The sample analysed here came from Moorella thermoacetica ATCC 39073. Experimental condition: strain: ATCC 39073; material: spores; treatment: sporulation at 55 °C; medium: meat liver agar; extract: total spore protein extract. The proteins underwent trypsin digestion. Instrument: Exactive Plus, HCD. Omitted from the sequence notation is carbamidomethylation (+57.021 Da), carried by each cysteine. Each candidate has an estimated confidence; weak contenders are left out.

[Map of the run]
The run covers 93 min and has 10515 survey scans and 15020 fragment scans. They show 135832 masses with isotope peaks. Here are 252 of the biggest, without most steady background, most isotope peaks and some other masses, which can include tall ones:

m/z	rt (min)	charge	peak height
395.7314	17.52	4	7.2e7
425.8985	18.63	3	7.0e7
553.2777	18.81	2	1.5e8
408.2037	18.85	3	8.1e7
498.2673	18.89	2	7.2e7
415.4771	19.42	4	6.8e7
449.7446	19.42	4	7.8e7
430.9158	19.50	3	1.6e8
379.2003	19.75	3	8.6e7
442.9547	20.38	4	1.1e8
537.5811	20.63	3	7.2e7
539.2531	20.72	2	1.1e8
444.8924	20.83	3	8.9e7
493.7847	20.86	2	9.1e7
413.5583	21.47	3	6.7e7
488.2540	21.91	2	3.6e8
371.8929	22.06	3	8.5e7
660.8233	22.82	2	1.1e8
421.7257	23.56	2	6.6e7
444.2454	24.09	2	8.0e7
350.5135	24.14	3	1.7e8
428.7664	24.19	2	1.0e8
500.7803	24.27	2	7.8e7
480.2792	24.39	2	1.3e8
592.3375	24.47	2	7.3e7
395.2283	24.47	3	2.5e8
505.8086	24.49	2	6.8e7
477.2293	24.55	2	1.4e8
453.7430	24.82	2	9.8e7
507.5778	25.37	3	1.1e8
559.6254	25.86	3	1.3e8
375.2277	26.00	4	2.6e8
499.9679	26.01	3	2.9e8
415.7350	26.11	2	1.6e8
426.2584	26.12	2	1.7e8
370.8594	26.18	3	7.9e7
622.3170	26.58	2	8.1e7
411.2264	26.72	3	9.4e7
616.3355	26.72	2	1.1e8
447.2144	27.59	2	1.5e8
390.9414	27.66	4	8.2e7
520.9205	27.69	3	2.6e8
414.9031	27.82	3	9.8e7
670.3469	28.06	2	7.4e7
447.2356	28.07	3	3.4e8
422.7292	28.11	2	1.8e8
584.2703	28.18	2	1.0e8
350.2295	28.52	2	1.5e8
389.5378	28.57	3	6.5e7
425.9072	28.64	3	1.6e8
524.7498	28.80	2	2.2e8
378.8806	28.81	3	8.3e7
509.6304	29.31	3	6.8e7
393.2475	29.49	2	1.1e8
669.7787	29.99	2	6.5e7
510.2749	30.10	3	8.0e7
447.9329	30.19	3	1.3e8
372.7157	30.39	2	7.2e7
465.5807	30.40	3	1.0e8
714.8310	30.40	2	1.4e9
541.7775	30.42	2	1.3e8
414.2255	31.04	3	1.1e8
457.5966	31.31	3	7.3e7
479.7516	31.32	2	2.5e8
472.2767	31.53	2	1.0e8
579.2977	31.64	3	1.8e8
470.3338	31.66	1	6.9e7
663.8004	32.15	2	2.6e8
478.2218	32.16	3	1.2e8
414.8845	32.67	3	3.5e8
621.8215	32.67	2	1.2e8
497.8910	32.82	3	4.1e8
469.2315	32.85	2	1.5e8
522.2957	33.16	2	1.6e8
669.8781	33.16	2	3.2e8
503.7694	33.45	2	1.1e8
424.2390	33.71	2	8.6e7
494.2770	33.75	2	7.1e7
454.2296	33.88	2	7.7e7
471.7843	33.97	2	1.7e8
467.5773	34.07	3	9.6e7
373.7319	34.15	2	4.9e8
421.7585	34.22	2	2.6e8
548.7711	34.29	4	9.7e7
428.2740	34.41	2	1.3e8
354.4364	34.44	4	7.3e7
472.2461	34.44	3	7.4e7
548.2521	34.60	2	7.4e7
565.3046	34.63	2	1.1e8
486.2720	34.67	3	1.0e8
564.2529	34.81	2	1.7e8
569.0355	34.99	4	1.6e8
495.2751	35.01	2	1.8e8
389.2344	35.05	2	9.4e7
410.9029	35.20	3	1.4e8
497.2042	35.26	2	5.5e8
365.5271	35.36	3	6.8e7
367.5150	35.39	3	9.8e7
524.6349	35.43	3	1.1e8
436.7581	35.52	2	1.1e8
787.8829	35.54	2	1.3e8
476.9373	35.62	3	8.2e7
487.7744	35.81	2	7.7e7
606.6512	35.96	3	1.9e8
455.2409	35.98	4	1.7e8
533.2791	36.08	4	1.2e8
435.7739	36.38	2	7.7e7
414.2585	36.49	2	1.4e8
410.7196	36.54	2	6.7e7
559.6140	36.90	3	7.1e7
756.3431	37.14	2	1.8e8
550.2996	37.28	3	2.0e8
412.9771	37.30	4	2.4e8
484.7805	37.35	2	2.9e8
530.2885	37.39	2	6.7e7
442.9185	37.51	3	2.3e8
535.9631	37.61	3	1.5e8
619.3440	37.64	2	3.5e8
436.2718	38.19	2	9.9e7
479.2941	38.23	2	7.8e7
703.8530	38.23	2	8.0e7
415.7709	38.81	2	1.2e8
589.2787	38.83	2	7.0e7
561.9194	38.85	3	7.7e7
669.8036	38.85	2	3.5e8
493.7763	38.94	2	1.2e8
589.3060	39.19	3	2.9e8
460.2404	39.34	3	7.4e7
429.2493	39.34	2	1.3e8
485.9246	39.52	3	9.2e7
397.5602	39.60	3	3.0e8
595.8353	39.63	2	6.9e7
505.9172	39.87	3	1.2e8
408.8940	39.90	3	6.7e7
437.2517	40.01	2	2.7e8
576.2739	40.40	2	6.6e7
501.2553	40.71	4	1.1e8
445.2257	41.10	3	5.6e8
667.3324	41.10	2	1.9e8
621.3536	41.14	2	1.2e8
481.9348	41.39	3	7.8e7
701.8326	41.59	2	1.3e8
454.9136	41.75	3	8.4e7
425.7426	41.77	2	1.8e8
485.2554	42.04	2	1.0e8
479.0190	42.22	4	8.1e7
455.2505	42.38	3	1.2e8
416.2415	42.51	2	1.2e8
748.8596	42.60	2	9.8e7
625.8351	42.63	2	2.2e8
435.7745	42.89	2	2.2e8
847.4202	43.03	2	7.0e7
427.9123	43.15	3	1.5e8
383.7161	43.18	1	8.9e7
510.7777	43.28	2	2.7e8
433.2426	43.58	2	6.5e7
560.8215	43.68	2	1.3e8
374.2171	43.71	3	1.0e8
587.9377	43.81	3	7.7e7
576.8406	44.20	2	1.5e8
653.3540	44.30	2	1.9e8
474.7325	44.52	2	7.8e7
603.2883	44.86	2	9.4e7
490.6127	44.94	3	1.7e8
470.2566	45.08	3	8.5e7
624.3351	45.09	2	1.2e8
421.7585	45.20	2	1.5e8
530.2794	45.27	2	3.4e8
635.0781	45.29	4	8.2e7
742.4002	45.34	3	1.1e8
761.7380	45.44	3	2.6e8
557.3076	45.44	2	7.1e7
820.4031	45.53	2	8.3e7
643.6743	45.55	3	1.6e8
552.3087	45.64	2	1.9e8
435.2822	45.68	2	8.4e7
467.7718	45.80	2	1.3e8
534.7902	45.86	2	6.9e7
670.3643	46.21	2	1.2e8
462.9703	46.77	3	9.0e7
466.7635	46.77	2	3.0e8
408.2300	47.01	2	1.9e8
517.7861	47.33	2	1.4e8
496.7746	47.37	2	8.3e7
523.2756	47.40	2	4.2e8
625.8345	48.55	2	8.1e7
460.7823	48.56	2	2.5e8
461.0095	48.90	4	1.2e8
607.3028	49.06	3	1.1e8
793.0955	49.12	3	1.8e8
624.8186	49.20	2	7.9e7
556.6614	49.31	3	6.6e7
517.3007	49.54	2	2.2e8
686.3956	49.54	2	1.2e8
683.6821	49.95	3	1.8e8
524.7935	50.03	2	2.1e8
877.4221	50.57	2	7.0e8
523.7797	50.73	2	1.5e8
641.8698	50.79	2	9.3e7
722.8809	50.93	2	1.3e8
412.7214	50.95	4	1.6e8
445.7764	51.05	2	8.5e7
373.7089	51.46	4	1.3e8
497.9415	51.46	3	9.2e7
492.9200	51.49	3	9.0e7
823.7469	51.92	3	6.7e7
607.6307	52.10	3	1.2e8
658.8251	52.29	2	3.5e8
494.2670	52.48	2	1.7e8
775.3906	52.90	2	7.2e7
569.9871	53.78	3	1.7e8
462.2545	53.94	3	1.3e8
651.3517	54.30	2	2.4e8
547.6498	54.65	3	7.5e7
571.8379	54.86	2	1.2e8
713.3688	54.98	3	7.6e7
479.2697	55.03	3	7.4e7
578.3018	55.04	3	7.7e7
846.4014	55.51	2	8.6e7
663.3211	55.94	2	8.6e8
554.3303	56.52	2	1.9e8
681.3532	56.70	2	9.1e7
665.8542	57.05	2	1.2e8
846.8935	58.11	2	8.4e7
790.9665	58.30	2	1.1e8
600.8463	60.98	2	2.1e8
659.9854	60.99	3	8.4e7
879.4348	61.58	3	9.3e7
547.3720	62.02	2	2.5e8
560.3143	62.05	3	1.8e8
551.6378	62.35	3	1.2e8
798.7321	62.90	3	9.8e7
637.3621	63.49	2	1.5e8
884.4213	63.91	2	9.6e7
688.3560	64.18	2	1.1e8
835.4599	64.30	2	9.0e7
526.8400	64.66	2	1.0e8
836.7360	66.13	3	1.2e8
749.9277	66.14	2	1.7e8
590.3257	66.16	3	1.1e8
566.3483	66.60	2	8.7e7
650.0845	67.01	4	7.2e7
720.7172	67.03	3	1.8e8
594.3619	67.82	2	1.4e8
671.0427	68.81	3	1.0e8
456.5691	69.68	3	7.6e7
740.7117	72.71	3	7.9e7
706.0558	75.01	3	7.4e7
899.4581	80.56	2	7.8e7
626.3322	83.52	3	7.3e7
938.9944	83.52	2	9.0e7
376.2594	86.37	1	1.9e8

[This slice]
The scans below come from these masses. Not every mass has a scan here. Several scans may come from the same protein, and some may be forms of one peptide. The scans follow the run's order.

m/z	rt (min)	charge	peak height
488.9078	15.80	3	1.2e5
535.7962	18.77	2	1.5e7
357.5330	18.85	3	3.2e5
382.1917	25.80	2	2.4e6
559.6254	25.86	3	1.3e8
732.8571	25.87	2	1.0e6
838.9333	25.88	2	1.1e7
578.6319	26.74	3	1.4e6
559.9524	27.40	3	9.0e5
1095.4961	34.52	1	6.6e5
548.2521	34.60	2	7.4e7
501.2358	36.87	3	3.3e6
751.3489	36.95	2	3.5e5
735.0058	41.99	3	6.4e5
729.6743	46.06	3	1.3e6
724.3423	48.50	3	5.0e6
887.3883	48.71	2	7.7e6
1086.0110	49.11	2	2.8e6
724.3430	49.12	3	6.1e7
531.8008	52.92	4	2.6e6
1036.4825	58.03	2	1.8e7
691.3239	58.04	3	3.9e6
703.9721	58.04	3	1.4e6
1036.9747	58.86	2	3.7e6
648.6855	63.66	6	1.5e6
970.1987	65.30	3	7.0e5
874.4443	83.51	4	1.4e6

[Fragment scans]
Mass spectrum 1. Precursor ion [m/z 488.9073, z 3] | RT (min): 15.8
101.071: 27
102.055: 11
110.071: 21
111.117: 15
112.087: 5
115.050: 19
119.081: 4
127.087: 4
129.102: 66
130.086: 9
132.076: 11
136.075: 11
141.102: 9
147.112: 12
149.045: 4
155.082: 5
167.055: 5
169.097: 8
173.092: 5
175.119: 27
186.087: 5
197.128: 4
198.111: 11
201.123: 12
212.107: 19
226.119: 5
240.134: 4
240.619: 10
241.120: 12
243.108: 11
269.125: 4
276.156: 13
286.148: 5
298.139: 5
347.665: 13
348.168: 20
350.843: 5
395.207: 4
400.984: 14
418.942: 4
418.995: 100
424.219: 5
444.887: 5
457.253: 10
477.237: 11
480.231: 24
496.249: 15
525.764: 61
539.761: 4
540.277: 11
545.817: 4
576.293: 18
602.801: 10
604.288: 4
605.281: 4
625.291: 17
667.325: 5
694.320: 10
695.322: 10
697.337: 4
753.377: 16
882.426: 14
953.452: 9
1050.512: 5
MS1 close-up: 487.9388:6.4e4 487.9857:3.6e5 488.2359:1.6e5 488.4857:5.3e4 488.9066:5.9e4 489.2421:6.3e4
Peak identities:
  175.12 y1
  395.21 y3
  496.25 y4
  625.29 y5
  753.38 y6
  882.43 y7
  953.45 y8
  477.24 y8^2
  1050.51 y9
  525.76 y9^2
  576.29 y10^2
  115.05 b2
  243.11 b3
  602.80 y11-H2O^2
  667.33 y12-NH3^2
  694.32 b8-H2O
  298.14 internal-PAE
  101.07 Q immonium
  102.06 E immonium
  112.09 R-NH3 immonium
  136.08 Y immonium
Sequence: GGQATPAEKETYGR, 99%

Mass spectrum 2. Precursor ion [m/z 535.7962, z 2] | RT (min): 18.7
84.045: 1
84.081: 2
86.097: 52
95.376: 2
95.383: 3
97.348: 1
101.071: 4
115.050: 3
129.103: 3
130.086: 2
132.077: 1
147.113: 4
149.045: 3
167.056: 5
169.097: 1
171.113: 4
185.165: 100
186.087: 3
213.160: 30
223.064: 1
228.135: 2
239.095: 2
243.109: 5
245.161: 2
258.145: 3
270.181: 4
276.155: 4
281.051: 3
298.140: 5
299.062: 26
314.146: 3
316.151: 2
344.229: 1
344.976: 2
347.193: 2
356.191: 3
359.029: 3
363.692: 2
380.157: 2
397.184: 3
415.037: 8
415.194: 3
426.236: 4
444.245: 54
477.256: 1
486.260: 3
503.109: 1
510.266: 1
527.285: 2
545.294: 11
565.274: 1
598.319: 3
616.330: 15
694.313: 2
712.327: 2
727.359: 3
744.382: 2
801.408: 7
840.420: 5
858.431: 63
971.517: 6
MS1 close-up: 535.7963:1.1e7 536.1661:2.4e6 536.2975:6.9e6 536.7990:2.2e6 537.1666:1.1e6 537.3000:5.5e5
Peak identities:
  147.11 y1
  276.16 y2
  347.19 y3
  444.25 y4
  545.29 y5
  616.33 y6
  744.38 y7
  801.41 y8
  858.43 y9
  971.52 y10
  486.26 y10^2
  213.16 b2
  270.18 b3
  129.10 y1-H2O
  130.09 y1-NH3
  258.15 y2-H2O
  426.24 y4-H2O
  598.32 y6-H2O
  727.36 y7-NH3
  363.69 y7-H2O^2
  840.42 y9-H2O
  477.26 y10-H2O^2
  185.17 a2
  527.29 precursor-NH3^2
  115.05 internal-GG
  169.10 internal-PA
  171.11 internal-LG
  186.09 internal-GQ
  228.14 internal-LGG
  243.11 internal-GGQ
  298.14 internal-PAE
  314.15 internal-GGQA
  356.19 internal-LGGQ
  84.05 E-H2O immonium
  84.08 K-NH3 immonium
  86.10 L/I immonium
  101.07 Q immonium
Sequence: VLGGQATPAEK, 99%

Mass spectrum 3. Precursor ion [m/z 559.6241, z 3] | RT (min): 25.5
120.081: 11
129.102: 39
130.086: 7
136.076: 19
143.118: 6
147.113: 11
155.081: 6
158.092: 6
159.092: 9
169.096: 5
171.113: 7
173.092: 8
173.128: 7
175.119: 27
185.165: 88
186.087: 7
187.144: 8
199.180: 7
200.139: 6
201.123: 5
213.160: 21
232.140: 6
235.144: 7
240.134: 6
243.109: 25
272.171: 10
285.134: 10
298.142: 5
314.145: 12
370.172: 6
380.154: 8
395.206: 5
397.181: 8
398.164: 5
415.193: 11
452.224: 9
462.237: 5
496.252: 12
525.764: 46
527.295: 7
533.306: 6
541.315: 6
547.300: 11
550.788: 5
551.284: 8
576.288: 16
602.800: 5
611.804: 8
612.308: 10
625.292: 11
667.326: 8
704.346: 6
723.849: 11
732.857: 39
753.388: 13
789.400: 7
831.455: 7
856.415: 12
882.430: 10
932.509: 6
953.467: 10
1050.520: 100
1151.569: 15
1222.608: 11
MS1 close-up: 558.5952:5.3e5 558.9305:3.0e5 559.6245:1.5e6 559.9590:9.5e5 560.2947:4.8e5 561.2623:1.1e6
Relative to scan 1, the neutral mass is about 212.15 Da heavier. Shared peaks include that scan's y4, y5, y6, y7, y8, y9, y9^2 and y10^2.
Peak identities:
  175.12 y1
  232.14 y2
  395.21 y3
  496.25 y4
  625.29 y5
  753.39 y6
  882.43 y7
  953.47 y8
  1050.52 y9
  525.76 y9^2
  1151.57 y10
  576.29 y10^2
  1222.61 y11
  611.80 y11^2
  704.35 y13^2
  732.86 y14^2
  789.40 y15^2
  213.16 b2
  158.09 y1-NH3
  602.80 y11-H2O^2
  667.33 y12-NH3^2
  723.85 y14-H2O^2
  185.17 a2
  143.12 internal-LG-CO
  155.08 internal-AT-H2O
  169.10 internal-PA
  171.11 internal-LG
  173.09 internal-AT
  186.09 internal-GQ
  243.11 internal-GGQ
  298.14 internal-PAE
  314.15 internal-GGQA
  136.08 Y immonium
  612.31 y11^2 isotope
Sequence: VLGGQATPAEKETYGR, 99%

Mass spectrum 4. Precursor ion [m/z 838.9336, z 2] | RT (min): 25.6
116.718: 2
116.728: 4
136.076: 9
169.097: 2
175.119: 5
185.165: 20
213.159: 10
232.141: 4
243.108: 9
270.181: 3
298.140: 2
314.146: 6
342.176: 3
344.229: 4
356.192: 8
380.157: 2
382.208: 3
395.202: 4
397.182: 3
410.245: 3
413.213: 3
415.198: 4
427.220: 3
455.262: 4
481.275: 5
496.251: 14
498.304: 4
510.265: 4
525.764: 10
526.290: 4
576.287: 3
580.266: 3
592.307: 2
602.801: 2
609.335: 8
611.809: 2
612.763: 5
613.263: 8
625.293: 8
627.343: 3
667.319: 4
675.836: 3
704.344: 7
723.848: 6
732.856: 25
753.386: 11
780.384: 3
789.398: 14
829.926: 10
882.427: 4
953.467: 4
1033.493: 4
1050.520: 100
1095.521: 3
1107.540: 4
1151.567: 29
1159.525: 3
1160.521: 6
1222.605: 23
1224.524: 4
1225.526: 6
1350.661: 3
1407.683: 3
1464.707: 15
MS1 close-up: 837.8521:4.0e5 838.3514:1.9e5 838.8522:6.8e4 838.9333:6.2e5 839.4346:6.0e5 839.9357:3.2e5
The same neutral mass as scan 3, at another charge and at about the same time. Shared peaks include scan 3's y9^2, y10, y10^2, y11, y11^2, y13^2, y14^2 and y15^2.
Peak identities:
  175.12 y1
  232.14 y2
  395.20 y3
  496.25 y4
  625.29 y5
  753.39 y6
  882.43 y7
  953.47 y8
  1050.52 y9
  525.76 y9^2
  1151.57 y10
  576.29 y10^2
  1222.61 y11
  611.81 y11^2
  1350.66 y12
  675.84 y12^2
  1407.68 y13
  704.34 y13^2
  1464.71 y14
  732.86 y14^2
  789.40 y15^2
  213.16 b2
  270.18 b3
  455.26 b5
  627.34 b7
  1033.49 y9-NH3
  602.80 y11-H2O^2
  667.32 y12-NH3^2
  723.85 y14-H2O^2
  609.34 b7-H2O
  185.17 a2
  829.93 precursor-H2O^2
  169.10 internal-PA
  243.11 internal-GGQ
  298.14 internal-PAE
  314.15 internal-GGQA
  356.19 internal-LGGQ
  136.08 Y immonium
Sequence: VLGGQATPAEKETYGR, 99%

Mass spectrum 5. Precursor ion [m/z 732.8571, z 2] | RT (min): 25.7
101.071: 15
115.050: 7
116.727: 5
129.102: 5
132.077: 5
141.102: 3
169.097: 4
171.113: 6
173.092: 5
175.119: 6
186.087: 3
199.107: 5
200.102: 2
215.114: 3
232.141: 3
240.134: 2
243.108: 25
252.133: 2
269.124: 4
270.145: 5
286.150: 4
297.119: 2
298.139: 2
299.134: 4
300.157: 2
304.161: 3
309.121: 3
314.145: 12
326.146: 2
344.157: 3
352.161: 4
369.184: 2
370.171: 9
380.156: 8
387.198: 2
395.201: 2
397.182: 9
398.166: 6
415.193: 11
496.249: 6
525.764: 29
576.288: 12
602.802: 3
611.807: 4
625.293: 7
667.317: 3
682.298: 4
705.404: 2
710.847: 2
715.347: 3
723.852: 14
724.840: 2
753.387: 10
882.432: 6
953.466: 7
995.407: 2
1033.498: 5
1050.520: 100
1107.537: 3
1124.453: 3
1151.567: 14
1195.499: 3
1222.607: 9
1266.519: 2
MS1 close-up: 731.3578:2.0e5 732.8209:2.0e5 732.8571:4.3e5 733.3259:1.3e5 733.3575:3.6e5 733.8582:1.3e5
The same neutral mass as scan 1, in a different charge state, but 10 min later. Recurring here: scan 1's y4, y5, y6, y7, y8, y9, y9^2 and y10^2.
Peak identities:
  175.12 y1
  232.14 y2
  395.20 y3
  496.25 y4
  625.29 y5
  753.39 y6
  882.43 y7
  953.47 y8
  1050.52 y9
  525.76 y9^2
  1151.57 y10
  576.29 y10^2
  1222.61 y11
  611.81 y11^2
  115.05 b2
  243.11 b3
  314.15 b4
  415.19 b5
  1033.50 y9-NH3
  602.80 y11-H2O^2
  667.32 y12-NH3^2
  297.12 b4-NH3
  397.18 b5-H2O
  398.17 b5-NH3
  215.11 a3
  286.15 a4
  387.20 a5
  723.85 precursor-H2O^2
  141.10 internal-PA-CO
  169.10 internal-PA
  171.11 internal-TP-CO
  173.09 internal-AT
  186.09 internal-GQ
  199.11 internal-TP
  200.10 internal-QA
  252.13 internal-ATP-H2O
  270.15 internal-ATP
  298.14 internal-PAE
  101.07 Q immonium
Sequence: GGQATPAEKETYGR, 99%

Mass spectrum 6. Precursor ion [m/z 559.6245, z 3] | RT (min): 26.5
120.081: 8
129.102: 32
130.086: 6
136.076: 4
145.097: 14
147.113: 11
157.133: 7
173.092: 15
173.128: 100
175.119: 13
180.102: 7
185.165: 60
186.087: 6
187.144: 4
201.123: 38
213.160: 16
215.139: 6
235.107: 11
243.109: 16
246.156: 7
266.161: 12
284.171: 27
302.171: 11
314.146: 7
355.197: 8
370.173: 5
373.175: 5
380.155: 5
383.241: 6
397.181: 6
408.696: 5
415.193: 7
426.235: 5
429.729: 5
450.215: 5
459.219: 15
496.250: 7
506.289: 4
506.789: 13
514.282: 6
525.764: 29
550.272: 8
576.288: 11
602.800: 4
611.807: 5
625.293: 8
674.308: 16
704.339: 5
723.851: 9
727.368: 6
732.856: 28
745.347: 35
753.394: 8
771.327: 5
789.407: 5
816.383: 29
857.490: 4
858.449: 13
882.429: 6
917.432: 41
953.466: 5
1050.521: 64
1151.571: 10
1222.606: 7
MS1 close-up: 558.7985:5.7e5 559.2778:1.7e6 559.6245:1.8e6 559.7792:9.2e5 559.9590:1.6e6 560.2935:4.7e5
Same neutral mass as scan 4, in a different charge state. Recurring here: that scan's y9, y9^2, y10, y10^2, y11, y11^2, y13^2 and y14^2.
Peak identities:
  175.12 y1
  496.25 y4
  625.29 y5
  753.39 y6
  882.43 y7
  953.47 y8
  1050.52 y9
  525.76 y9^2
  1151.57 y10
  576.29 y10^2
  1222.61 y11
  611.81 y11^2
  704.34 y13^2
  732.86 y14^2
  213.16 b2
  602.80 y11-H2O^2
  723.85 y14-H2O^2
  185.17 a2
  243.11 internal-GGQ
  314.15 internal-GGQA
  426.24 internal-PAEK
  136.08 Y immonium
Sequence: VLGGQATPAEKETYGR, 99%
Likely also present: SLTAACMVHK (2+), giving y1 147.11, b2 201.12, y2 284.17, b3 302.17, y3 383.24, y4 514.28, y5 674.31, y6 745.35, y7 816.38, y8 917.43

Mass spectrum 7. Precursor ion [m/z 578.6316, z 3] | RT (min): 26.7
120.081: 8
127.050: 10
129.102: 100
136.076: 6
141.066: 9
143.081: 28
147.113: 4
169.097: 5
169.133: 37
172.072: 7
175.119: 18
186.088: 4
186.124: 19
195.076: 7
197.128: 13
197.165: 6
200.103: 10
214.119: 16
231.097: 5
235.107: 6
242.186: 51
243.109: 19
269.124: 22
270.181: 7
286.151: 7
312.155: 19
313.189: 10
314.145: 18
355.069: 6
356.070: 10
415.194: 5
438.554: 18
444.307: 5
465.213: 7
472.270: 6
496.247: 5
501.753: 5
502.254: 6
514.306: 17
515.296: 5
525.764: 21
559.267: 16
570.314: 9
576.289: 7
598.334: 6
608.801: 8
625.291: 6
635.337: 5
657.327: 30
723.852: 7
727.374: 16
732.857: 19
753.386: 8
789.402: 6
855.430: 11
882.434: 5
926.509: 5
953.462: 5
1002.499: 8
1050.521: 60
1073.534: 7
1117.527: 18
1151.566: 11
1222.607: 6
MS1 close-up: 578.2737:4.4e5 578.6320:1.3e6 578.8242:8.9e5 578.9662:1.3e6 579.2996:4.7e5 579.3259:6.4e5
Peak identities: no ion series assigned
Sequence: no reliable match

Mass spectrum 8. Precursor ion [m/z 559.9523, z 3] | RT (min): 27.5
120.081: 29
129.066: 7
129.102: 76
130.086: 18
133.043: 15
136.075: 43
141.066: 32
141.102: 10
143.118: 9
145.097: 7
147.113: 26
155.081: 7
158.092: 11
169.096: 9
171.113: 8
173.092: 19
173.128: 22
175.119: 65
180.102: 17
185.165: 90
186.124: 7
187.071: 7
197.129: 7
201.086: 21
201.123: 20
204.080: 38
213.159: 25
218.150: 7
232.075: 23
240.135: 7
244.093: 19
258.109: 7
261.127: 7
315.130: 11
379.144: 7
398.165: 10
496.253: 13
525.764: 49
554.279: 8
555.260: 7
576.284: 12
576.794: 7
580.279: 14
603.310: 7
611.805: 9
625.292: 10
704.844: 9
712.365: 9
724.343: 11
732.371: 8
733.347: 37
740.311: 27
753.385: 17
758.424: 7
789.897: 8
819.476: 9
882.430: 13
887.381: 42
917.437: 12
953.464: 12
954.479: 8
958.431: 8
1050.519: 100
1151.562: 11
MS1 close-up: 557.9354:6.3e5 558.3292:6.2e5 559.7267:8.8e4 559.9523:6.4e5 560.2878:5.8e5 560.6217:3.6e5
Compared with scan 4, this peptide measures about 0.98 Da heavier. Recurring here: that scan's y6, y7, y8, y9, y9^2, y10, y10^2 and y11^2. Shifted by that mass, divided by the ion's charge: that scan's y13^2 to 704.84, y14^2 to 733.35, y15^2 to 789.90.
Peak identities:
  175.12 y1
  496.25 y4
  625.29 y5
  753.39 y6
  882.43 y7
  953.46 y8
  1050.52 y9
  525.76 y9^2
  1151.56 y10
  576.28 y10^2
  611.81 y11^2
  704.84 y13^2
  733.35 y14^2
  789.90 y15^2
  213.16 b2
  158.09 y1-NH3
  724.34 y14-H2O^2
  185.17 a2
  554.28 precursor-NH3^3
  141.10 internal-PA-CO
  143.12 internal-LG-CO
  145.10 internal-AT-CO
  155.08 internal-AT-H2O
  169.10 internal-PA
  171.11 internal-LG
  173.09 internal-AT
  187.07 internal-GQ[Deamidated]
  201.09 internal-Q[Deamidated]A
  244.09 internal-GGQ[Deamidated]
  258.11 internal-GQ[Deamidated]A
  315.13 internal-GGQ[Deamidated]A
  136.08 Y immonium
Sequence: VLGGQ[Deamidated]ATPAEKETYGR, 95%

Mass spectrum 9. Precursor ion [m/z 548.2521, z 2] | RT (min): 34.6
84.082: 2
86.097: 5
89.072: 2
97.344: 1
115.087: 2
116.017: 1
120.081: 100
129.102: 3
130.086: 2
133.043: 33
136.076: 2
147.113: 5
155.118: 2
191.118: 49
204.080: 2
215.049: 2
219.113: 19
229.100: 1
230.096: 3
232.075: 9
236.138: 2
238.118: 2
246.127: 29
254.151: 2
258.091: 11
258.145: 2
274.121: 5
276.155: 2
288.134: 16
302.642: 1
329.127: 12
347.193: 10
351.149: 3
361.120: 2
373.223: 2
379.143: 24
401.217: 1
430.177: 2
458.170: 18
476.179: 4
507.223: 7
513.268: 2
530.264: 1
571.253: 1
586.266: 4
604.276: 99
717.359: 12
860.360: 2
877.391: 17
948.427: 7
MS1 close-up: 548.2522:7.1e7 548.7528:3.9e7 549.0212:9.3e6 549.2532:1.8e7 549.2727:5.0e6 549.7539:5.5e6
Peak identities:
  147.11 y1
  276.16 y2
  347.19 y3
  507.22 y4
  604.28 y5
  302.64 y5^2
  717.36 y6
  877.39 y7
  948.43 y8
  219.11 b2
  379.14 b3
  129.10 y1-H2O
  130.09 y1-NH3
  258.15 y2-H2O
  586.27 y5-H2O
  860.36 y7-NH3
  191.12 a2
  351.15 a3
  204.08 internal-AC-CO
  230.10 internal-PC-CO
  232.08 internal-AC
  246.13 internal-CI-CO
  258.09 internal-PC
  274.12 internal-CI
  329.13 internal-PCA
  361.12 internal-CAE
  458.17 internal-PCAE
  84.08 K-NH3 immonium
  86.10 L/I immonium
  120.08 F immonium
  133.04 C(cam) immonium
Sequence: FACIPCAEK, 99%

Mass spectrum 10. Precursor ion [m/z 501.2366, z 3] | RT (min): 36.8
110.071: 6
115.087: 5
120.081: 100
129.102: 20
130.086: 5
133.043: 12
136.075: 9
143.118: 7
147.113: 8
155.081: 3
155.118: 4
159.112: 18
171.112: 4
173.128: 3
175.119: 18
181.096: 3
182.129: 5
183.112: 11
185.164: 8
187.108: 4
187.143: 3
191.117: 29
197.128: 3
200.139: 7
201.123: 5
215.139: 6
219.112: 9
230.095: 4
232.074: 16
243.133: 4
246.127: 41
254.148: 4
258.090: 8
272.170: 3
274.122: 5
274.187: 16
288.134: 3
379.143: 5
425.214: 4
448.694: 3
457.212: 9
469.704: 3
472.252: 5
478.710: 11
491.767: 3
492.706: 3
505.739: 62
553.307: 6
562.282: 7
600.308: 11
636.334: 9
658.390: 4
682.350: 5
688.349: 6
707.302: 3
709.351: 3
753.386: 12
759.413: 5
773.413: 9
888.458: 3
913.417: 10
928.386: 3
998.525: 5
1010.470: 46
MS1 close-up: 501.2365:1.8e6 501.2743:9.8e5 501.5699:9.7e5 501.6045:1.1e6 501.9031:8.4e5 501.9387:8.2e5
Compared with scan 9, this peptide measures about 406.20 Da heavier. Recurring here: scan 9's b2 and b3. Shifted by that mass: that scan's y1 to 553.31 (y4 here), y2 to 682.35 (y5 here), y3 to 753.39 (y6 here), y4 to 913.42 (y7 here), y5 to 1010.47 (y8 here).
Peak identities:
  175.12 y1
  425.21 y3
  553.31 y4
  682.35 y5
  753.39 y6
  913.42 y7
  457.21 y7^2
  1010.47 y8
  505.74 y8^2
  562.28 y9^2
  219.11 b2
  379.14 b3
  191.12 a2
  230.10 internal-PC-CO
  232.07 internal-AC
  246.13 internal-CI-CO
  258.09 internal-PC
  274.12 internal-CI
  120.08 F immonium
  133.04 C(cam) immonium
  136.08 Y immonium
Sequence: FACIPCAEKYSR, 99%

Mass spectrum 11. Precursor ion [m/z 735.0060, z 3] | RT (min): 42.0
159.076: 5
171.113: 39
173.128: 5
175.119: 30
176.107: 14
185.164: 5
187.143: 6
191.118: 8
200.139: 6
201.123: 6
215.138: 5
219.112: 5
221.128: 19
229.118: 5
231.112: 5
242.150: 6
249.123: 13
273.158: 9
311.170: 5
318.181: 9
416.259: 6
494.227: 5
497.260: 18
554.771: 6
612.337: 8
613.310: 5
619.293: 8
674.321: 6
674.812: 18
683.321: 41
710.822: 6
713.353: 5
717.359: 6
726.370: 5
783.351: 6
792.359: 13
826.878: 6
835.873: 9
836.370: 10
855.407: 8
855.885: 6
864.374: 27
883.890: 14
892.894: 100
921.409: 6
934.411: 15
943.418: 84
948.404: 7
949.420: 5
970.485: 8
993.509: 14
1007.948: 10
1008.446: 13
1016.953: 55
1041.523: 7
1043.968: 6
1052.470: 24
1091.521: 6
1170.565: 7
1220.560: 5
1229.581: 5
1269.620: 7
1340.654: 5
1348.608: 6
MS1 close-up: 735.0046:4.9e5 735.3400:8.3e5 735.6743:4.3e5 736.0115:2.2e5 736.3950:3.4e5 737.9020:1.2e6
Peak identities:
  175.12 y1
  416.26 y3
  993.51 y7
  497.26 y7^2
  554.77 y8^2
  619.29 y9^2
  683.32 y10^2
  792.36 y11^2
  835.87 y12^2
  892.89 y14^2
  943.42 y15^2
  1016.95 y16^2
  1052.47 y17^2
  171.11 b2
  318.18 b3
  1220.56 y9-NH3
  1348.61 y10-NH3
  674.32 y10-H2O^2
  674.81 y10-NH3^2
  783.35 y11-H2O^2
  883.89 y14-H2O^2
  934.41 y15-H2O^2
  1007.95 y16-H2O^2
  1008.45 y16-NH3^2
  159.08 internal-TG
  191.12 internal-AF-CO
  219.11 internal-AF
  221.13 internal-FT-CO
  231.11 internal-FT-H2O
  242.15 internal-QL
  249.12 internal-FT
  836.37 y12^2 isotope
Sequence: VAFTGGSW[Dioxidation]QEDEEYRQLR, 90%

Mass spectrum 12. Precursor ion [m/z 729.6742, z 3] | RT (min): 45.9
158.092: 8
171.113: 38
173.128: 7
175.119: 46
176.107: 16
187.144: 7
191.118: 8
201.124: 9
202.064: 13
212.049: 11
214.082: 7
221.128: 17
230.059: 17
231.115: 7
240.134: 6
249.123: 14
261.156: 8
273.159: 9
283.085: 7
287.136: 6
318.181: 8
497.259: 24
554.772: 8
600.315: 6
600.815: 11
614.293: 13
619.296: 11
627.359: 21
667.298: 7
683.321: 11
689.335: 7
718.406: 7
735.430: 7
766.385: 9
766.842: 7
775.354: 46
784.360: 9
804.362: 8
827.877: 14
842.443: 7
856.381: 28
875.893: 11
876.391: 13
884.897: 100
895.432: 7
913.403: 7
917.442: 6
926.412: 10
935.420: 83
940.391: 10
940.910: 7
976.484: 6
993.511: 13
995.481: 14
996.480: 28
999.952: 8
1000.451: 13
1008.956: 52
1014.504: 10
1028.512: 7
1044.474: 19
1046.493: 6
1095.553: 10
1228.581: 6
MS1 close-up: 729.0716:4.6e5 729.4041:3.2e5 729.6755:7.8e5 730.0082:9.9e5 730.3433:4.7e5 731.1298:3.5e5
Relative to scan 11, this peptide measures about 16.00 Da lighter. The peaks in common include that scan's b2, b3, y1, y7, y7^2, y8^2, y9^2 and y10^2. Moved by the same mass, divided by the ion's charge: that scan's y11^2 to 784.36, y12^2 to 827.88, y14^2 to 884.90, y15^2 to 935.42, y16^2 to 1008.96.
Peak identities:
  175.12 y1
  735.43 y5
  993.51 y7
  497.26 y7^2
  554.77 y8^2
  619.30 y9^2
  683.32 y10^2
  784.36 y11^2
  827.88 y12^2
  856.38 y13^2
  884.90 y14^2
  935.42 y15^2
  1008.96 y16^2
  1044.47 y17^2
  171.11 b2
  318.18 b3
  158.09 y1-NH3
  718.41 y5-NH3
  976.48 y7-NH3
  775.35 y11-H2O^2
  875.89 y14-H2O^2
  876.39 y14-NH3^2
  926.41 y15-H2O^2
  999.95 y16-H2O^2
  1000.45 y16-NH3^2
  804.36 b8-H2O
  221.13 internal-FT-CO
  231.12 internal-FT-H2O
  249.12 internal-FT
Sequence: VAFTGGSW[Oxidation]QEDEEYRQLR, 90%

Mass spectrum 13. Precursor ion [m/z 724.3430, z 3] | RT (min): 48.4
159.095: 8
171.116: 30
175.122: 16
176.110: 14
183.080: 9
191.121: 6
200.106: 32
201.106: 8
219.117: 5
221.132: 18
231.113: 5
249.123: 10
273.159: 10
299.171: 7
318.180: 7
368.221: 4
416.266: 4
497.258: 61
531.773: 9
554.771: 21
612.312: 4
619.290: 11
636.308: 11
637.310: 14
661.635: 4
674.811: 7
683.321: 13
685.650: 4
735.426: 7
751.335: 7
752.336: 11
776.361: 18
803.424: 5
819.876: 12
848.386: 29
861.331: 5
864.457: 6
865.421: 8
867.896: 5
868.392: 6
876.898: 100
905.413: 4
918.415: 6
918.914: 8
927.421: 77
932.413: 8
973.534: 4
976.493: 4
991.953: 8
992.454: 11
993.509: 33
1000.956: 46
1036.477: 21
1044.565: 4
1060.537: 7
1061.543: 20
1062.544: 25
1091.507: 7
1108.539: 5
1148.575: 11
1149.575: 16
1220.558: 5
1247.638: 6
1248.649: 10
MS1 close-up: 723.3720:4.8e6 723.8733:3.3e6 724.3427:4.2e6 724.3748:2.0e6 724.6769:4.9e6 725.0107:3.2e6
Compared with scan 12, the neutral mass is about 15.99 Da lighter. Shared peaks include scan 12's b3, y5, y7, y7^2, y8^2, y9^2 and y10^2. Moved by the same mass, divided by the ion's charge: scan 12's y11^2 to 776.36, y12^2 to 819.88, y13^2 to 848.39, y14^2 to 876.90, y15^2 to 927.42.
Peak identities:
  735.43 y5
  993.51 y7
  497.26 y7^2
  1108.54 y8
  554.77 y8^2
  619.29 y9^2
  683.32 y10^2
  776.36 y11^2
  819.88 y12^2
  848.39 y13^2
  876.90 y14^2
  927.42 y15^2
  1000.96 y16^2
  1036.48 y17^2
  318.18 b3
  1091.51 y8-NH3
  1220.56 y9-NH3
  674.81 y10-NH3^2
  867.90 y14-H2O^2
  868.39 y14-NH3^2
  918.42 y15-H2O^2
  918.91 y15-NH3^2
  991.95 y16-H2O^2
  231.11 internal-FT-H2O
  249.12 internal-FT
  992.45 y16-H2O^2 isotope
Sequence: VAFTGGSWQEDEEYRQLR, 99%

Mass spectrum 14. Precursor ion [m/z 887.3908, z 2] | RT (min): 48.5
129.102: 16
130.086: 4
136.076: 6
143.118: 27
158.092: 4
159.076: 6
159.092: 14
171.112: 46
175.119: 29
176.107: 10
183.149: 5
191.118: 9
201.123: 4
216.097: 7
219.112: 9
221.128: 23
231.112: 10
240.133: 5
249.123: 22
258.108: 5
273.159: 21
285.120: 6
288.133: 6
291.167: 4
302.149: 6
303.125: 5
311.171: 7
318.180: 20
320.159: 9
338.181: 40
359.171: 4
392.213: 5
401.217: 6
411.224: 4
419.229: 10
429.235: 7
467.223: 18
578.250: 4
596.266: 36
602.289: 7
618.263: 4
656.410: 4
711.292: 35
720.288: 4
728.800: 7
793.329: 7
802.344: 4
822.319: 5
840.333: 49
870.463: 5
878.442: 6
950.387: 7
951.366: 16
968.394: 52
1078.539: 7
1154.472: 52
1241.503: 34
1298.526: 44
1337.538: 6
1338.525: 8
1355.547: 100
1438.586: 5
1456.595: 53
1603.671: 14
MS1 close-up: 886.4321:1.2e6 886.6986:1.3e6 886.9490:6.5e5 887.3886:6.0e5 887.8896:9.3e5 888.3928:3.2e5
Relative to scan 13, this peptide measures about 397.24 Da lighter. Shared peaks include that scan's b3. Shifted by that mass, divided by the ion's charge: that scan's y5 to 338.18 (y2 here), y7 to 596.27 (y4 here), y8 to 711.29 (y5 here), y15^2 to 728.80 (y12^2 here).
Peak identities:
  175.12 y1
  338.18 y2
  467.22 y3
  596.27 y4
  711.29 y5
  840.33 y6
  968.39 y7
  1154.47 y8
  1241.50 y9
  1298.53 y10
  1355.55 y11
  1456.60 y12
  728.80 y12^2
  1603.67 y13
  171.11 b2
  318.18 b3
  419.23 b4
  158.09 y1-NH3
  578.25 y4-H2O
  822.32 y6-H2O
  950.39 y7-H2O
  951.37 y7-NH3
  1337.54 y11-H2O
  1338.53 y11-NH3
  1438.59 y12-H2O
  720.29 y12-NH3^2
  793.33 y13-H2O^2
  401.22 b4-H2O
  602.29 b7-H2O
  143.12 a2
  159.08 internal-TG
  191.12 internal-AF-CO
  216.10 internal-TGG
  219.11 internal-AF
  221.13 internal-FT-CO
  231.11 internal-FT-H2O
  249.12 internal-FT
  258.11 internal-QE
  302.15 internal-AFT-H2O
  320.16 internal-AFT
  136.08 Y immonium
  159.09 W immonium
Sequence: VAFTGGSWQEDEEYR, 99%

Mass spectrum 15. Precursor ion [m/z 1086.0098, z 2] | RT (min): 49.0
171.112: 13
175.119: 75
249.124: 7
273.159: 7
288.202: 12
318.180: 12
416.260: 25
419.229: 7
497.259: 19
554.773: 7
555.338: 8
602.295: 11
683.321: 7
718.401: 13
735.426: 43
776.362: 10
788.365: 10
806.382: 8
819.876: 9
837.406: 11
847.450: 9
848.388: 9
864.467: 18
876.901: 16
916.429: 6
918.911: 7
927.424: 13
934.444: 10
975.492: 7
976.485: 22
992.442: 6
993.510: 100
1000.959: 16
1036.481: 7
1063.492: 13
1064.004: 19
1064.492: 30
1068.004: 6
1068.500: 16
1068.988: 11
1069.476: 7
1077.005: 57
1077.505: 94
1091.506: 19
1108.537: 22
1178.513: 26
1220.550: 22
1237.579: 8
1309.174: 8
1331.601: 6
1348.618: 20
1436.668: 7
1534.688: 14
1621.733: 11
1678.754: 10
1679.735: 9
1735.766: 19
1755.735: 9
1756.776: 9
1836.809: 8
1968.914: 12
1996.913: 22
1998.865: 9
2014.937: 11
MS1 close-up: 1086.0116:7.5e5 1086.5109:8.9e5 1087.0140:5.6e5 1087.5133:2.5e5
The same neutral mass as scan 13, at another charge. Recurring here: that scan's y10^2, y11^2, y12^2, y13^2, y14^2, y15^2, y16^2 and y17^2.
Peak identities:
  175.12 y1
  288.20 y2
  416.26 y3
  735.43 y5
  864.47 y6
  993.51 y7
  1108.54 y8
  1237.58 y9
  683.32 y10^2
  776.36 y11^2
  819.88 y12^2
  848.39 y13^2
  876.90 y14^2
  927.42 y15^2
  1000.96 y16^2
  1036.48 y17^2
  171.11 b2
  318.18 b3
  419.23 b4
  806.38 b8
  934.44 b9
  1063.49 b10
  1178.51 b11
  1996.91 b17
  555.34 y4-NH3
  718.40 y5-NH3
  847.45 y6-NH3
  975.49 y7-H2O
  976.49 y7-NH3
  1091.51 y8-NH3
  1220.55 y9-NH3
  1348.62 y10-NH3
  1534.69 y11-NH3
  1621.73 y12-NH3
  1678.75 y13-NH3
  1735.77 y14-NH3
  1836.81 y15-NH3
  918.91 y15-NH3^2
  992.44 y16-NH3^2
  602.30 b7-H2O
  788.37 b8-H2O
  916.43 b9-H2O
  1968.91 a17
  1077.01 precursor-H2O^2
  1077.51 precursor-NH3^2
  249.12 internal-FT
Sequence: VAFTGGSWQEDEEYRQLR, 99%

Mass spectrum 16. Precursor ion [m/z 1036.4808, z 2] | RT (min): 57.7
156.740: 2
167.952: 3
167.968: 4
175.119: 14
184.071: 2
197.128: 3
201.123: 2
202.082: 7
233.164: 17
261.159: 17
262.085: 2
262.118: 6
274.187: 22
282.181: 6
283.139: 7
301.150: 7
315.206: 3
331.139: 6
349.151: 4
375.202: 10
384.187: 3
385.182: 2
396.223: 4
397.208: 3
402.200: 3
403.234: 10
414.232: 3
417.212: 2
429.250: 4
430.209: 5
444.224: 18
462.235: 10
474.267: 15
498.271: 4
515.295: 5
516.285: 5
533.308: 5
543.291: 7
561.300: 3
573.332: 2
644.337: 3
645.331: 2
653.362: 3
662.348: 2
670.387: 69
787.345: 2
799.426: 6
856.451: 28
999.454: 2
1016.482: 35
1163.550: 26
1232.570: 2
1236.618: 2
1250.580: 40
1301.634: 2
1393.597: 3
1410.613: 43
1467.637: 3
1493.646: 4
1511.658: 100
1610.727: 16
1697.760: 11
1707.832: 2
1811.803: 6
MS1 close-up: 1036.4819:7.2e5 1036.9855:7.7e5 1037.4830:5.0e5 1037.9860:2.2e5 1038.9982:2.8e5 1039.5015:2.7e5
Peak identities:
  175.12 y1
  274.19 y2
  474.27 y4
  573.33 y5
  670.39 y6
  799.43 y7
  856.45 y8
  1016.48 y9
  1163.55 y10
  1250.58 y11
  1410.61 y12
  1511.66 y13
  1610.73 y14
  1697.76 y15
  1811.80 y16
  261.16 b2
  375.20 b3
  462.24 b4
  561.30 b5
  662.35 b6
  653.36 y6-NH3
  999.45 y9-NH3
  1232.57 y11-H2O
  1393.60 y12-NH3
  1493.65 y13-H2O
  444.22 b4-H2O
  543.29 b5-H2O
  644.34 b6-H2O
  233.16 a2
  533.31 a5
  184.07 internal-NS-H2O
  197.13 internal-PV
  201.12 internal-VT
  202.08 internal-NS
  262.09 internal-TC
  262.12 internal-FN
  283.14 internal-NSV-H2O
  301.15 internal-NSV
  331.14 internal-FNS-H2O
  349.15 internal-FNS
  397.21 internal-EPVA
  402.20 internal-NSVT
Sequence: LFNSVTCSFCGEPVAEVR, 99%

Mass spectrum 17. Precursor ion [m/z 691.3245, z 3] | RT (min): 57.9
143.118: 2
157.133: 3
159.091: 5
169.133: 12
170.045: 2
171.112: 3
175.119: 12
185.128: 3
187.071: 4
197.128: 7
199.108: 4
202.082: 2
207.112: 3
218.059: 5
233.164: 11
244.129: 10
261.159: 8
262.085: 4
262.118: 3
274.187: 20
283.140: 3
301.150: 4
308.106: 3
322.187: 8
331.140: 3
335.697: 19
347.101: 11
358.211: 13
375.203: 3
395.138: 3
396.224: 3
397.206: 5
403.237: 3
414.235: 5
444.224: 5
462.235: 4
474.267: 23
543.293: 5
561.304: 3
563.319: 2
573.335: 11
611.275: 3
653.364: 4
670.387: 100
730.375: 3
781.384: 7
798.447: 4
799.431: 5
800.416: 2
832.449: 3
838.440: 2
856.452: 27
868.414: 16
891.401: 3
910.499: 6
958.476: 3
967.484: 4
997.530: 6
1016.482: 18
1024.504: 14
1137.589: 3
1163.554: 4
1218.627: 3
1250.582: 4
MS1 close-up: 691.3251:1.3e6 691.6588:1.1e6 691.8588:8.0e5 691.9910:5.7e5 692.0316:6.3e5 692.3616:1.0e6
The same neutral mass as scan 16, in a different charge state and at about the same time. Recurring here: that scan's y4, y5, y6, y7, y8, y9, y10 and y11.
Peak identities:
  175.12 y1
  274.19 y2
  474.27 y4
  573.34 y5
  670.39 y6
  335.70 y6^2
  799.43 y7
  856.45 y8
  1016.48 y9
  1163.55 y10
  1250.58 y11
  261.16 b2
  375.20 b3
  462.24 b4
  561.30 b5
  653.36 y6-NH3
  838.44 y8-H2O
  444.22 b4-H2O
  543.29 b5-H2O
  891.40 b8-H2O
  233.16 a2
  143.12 internal-VA-CO
  169.13 internal-PV-CO
  171.11 internal-VA
  187.07 internal-GE
  197.13 internal-PV
  202.08 internal-NS
  218.06 internal-CG
  262.09 internal-TC
  262.12 internal-FN
  283.14 internal-NSV-H2O
  301.15 internal-NSV
  308.11 internal-FC
  347.10 internal-CGE
  395.14 internal-CSF
  397.21 internal-EPVA
Sequence: LFNSVTCSFCGEPVAEVR, 99%
Likely also present: SGVLGVSGLSSDFR (2+), giving b3 244.13, y2 322.19, b5 414.24, y5 611.28, y7 781.38, y8 868.41, y9 967.48, y10 1024.50, y11 1137.59

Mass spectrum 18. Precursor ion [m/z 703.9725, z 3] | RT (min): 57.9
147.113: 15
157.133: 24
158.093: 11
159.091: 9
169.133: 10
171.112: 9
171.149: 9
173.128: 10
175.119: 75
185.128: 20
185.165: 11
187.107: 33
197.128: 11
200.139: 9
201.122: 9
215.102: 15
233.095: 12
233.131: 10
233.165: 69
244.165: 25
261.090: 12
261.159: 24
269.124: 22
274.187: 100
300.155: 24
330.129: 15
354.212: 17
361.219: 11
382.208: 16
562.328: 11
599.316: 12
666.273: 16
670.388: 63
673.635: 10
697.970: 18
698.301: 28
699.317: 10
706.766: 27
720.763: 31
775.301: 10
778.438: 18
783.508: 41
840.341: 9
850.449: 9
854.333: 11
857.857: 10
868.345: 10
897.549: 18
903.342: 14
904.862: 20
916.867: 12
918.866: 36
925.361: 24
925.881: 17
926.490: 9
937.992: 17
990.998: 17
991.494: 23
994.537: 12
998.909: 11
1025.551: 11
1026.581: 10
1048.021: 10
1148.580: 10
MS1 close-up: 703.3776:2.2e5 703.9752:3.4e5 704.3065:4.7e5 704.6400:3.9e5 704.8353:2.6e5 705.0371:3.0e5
Peak identities:
  175.12 y1
  274.19 y2
  670.39 y6
  775.30 y13^2
  868.35 y15^2
  998.91 y17^2
  666.27 y17^3
  261.16 b2
  158.09 y1-NH3
  916.87 y16-NH3^2
  233.17 a2
  697.97 precursor-H2O^3
  698.30 precursor-NH3^3
  300.16 internal-VAE
Sequence: LFNSVTCSFCGEPVAEVR + a calcium ion in place of two protons (+37.947 Da) (site open), 40%

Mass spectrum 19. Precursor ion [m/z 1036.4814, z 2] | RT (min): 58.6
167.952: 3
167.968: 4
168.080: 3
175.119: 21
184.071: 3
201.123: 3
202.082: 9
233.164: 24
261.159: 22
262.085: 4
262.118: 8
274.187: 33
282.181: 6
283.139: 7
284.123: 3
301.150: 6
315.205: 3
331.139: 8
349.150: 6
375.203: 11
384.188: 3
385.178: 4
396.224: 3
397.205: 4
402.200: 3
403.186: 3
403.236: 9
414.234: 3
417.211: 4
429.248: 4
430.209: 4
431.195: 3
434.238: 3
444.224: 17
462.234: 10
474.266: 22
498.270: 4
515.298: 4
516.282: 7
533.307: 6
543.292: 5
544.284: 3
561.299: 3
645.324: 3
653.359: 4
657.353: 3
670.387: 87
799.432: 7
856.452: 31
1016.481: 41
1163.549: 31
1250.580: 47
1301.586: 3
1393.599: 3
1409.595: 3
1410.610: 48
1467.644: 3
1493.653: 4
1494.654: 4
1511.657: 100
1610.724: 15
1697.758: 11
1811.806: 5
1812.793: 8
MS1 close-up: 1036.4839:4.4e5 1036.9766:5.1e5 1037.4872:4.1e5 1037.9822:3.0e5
Same precursor as scan 16. The peaks in common include scan 16's y9, y10, y11, y12, y13, y14, y15 and y16.
Peak identities:
  175.12 y1
  274.19 y2
  474.27 y4
  670.39 y6
  799.43 y7
  856.45 y8
  1016.48 y9
  1163.55 y10
  1250.58 y11
  1410.61 y12
  1511.66 y13
  1610.72 y14
  1697.76 y15
  1811.81 y16
  261.16 b2
  375.20 b3
  462.23 b4
  561.30 b5
  653.36 y6-NH3
  1493.65 y13-H2O
  444.22 b4-H2O
  543.29 b5-H2O
  645.32 b6-NH3
  233.16 a2
  434.24 a4
  533.31 a5
  184.07 internal-NS-H2O
  201.12 internal-VT
  202.08 internal-NS
  262.09 internal-TC
  262.12 internal-FN
  283.14 internal-NSV-H2O
  284.12 internal-GEP
  301.15 internal-NSV
  331.14 internal-FNS-H2O
  349.15 internal-FNS
  397.21 internal-EPVA
  402.20 internal-NSVT
  1494.65 y13-H2O isotope
Sequence: LFNSVTCSFCGEPVAEVR, 99%

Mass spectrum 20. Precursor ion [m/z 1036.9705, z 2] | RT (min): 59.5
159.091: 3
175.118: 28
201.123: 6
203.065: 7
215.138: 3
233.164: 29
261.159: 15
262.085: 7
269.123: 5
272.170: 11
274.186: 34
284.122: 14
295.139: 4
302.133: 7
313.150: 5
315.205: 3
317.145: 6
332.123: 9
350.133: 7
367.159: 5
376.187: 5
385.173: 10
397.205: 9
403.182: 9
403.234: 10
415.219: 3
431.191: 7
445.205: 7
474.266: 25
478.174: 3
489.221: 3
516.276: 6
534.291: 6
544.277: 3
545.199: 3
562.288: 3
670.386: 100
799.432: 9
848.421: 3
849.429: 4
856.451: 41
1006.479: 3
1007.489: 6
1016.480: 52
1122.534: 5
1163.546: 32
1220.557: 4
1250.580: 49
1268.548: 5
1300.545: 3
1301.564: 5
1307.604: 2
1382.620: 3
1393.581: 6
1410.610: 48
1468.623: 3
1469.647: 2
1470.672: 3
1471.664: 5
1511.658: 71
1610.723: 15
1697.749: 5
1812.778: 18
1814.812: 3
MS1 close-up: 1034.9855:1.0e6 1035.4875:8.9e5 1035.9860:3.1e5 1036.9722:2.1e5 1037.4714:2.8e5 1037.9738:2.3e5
Compared with scan 17, the neutral mass is about 0.97 Da heavier. Recurring here: that scan's y2, y4, y6, y7, y8, y9, y10 and y11. Shifted by that mass: that scan's b3 to 376.19, b5 to 562.29.
Peak identities:
  175.12 y1
  274.19 y2
  403.23 y3
  474.27 y4
  670.39 y6
  799.43 y7
  856.45 y8
  1016.48 y9
  1163.55 y10
  1250.58 y11
  1410.61 y12
  1511.66 y13
  1610.72 y14
  1697.75 y15
  1812.78 y16
  261.16 b2
  376.19 b3
  562.29 b5
  1393.58 y12-NH3
  445.21 b4-H2O
  544.28 b5-H2O
  233.16 a2
  534.29 a5
  201.12 internal-VT
  203.07 internal-N[Deamidated]S
  262.09 internal-TC
  284.12 internal-GEP
  302.13 internal-N[Deamidated]SV
  332.12 internal-FN[Deamidated]S-H2O
  350.13 internal-FN[Deamidated]S
  397.21 internal-EPVA
  403.18 internal-N[Deamidated]SVT
Sequence: LFN[Deamidated]SVTCSFCGEPVAEVR, 99%

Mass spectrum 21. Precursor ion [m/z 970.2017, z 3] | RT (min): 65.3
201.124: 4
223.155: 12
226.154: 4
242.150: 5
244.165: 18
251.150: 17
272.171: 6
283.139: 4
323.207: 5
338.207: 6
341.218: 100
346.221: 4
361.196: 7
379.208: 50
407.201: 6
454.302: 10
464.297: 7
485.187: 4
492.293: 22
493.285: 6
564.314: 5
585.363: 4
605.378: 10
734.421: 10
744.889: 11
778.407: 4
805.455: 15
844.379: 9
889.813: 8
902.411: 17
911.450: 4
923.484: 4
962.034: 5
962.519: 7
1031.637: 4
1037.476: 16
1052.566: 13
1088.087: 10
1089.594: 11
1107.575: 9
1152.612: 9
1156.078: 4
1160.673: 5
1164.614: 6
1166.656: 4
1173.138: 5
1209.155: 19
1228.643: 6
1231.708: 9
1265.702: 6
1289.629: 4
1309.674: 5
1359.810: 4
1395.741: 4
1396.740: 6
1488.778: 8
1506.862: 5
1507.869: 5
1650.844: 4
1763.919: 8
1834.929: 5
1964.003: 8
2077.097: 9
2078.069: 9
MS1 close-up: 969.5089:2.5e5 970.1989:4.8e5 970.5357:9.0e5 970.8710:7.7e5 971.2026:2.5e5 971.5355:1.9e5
Peak identities:
  244.17 y2
  341.22 y3
  454.30 y4
  1031.64 y9
  1160.67 y10
  1231.71 y11
  1359.81 y12
  1506.86 y13
  1052.57 y18^2
  1088.09 y19^2
  1152.61 y20^2
  1209.16 y21^2
  1265.70 y22^2
  889.81 y23^3
  242.15 b2
  379.21 b3
  492.29 b4
  605.38 b5
  734.42 b6
  805.46 b7
  1289.63 b11
  226.15 y2-H2O
  323.21 y3-H2O
  361.20 b3-H2O
  464.30 a4
  223.16 internal-HI-CO
  251.15 internal-HI
  485.19 internal-PEEE
  1507.87 y13 isotope
Sequence: LQHILEAPEEEIFKAEHVELVLPPK, 99%

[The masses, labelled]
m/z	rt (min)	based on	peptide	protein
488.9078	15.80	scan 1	GGQATPAEKETYGR	Formylmethanofuran dehydrogenase, subunit E (Q2RIG2)
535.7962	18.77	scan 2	VLGGQATPAEK	Formylmethanofuran dehydrogenase, subunit E (Q2RIG2)
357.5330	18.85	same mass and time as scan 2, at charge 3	VLGGQATPAEK	Formylmethanofuran dehydrogenase, subunit E (Q2RIG2)
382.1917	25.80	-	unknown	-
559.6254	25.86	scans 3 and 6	VLGGQATPAEKETYGR	Formylmethanofuran dehydrogenase, subunit E (Q2RIG2)
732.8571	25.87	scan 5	GGQATPAEKETYGR	Formylmethanofuran dehydrogenase, subunit E (Q2RIG2)
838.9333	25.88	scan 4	VLGGQATPAEKETYGR	Formylmethanofuran dehydrogenase, subunit E (Q2RIG2)
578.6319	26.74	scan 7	unknown	-
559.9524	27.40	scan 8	VLGGQ[Deamidated]ATPAEKETYGR	Formylmethanofuran dehydrogenase, subunit E (Q2RIG2)
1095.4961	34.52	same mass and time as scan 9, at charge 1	FACIPCAEK	Formylmethanofuran dehydrogenase, subunit E (Q2RIG2)
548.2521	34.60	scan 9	FACIPCAEK	Formylmethanofuran dehydrogenase, subunit E (Q2RIG2)
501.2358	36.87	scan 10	FACIPCAEKYSR	Formylmethanofuran dehydrogenase, subunit E (Q2RIG2)
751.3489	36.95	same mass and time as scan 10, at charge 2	FACIPCAEKYSR	Formylmethanofuran dehydrogenase, subunit E (Q2RIG2)
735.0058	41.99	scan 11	VAFTGGSW[Dioxidation]QEDEEYRQLR	Formylmethanofuran dehydrogenase, subunit E (Q2RIG2)
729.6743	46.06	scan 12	VAFTGGSW[Oxidation]QEDEEYRQLR	Formylmethanofuran dehydrogenase, subunit E (Q2RIG2)
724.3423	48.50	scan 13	VAFTGGSWQEDEEYRQLR	Formylmethanofuran dehydrogenase, subunit E (Q2RIG2)
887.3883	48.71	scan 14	VAFTGGSWQEDEEYR	Formylmethanofuran dehydrogenase, subunit E (Q2RIG2)
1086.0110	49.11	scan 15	VAFTGGSWQEDEEYRQLR	Formylmethanofuran dehydrogenase, subunit E (Q2RIG2)
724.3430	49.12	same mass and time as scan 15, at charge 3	VAFTGGSWQEDEEYRQLR	Formylmethanofuran dehydrogenase, subunit E (Q2RIG2)
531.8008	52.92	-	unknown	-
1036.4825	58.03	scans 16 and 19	LFNSVTCSFCGEPVAEVR	Formylmethanofuran dehydrogenase, subunit E (Q2RIG2)
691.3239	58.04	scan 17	LFNSVTCSFCGEPVAEVR	Formylmethanofuran dehydrogenase, subunit E (Q2RIG2)
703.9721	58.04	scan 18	LFNSVTCSFCGEPVAEVR, carrying a calcium ion in place of two protons (+37.947 Da) at an undetermined site (only a guess)	Formylmethanofuran dehydrogenase, subunit E (Q2RIG2), if the peptide is right
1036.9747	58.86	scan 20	LFN[Deamidated]SVTCSFCGEPVAEVR	Formylmethanofuran dehydrogenase, subunit E (Q2RIG2)
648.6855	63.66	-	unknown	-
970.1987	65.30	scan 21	LQHILEAPEEEIFKAEHVELVLPPK	Formylmethanofuran dehydrogenase, subunit E (Q2RIG2)
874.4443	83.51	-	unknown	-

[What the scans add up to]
- Scans 1, 2, 3, 4, 5, 6, 8, 9, 10, 11, 12, 13, 14, 15, 16, 17, 19, 20 and 21: 9 peptides of Formylmethanofuran dehydrogenase, subunit E (Moth_1467, Q2RIG2). These scans cover residues 96-113, 116-131, 137-161, 164-181 and 189-200 of its 205 residues. Scan 18 may belong here too.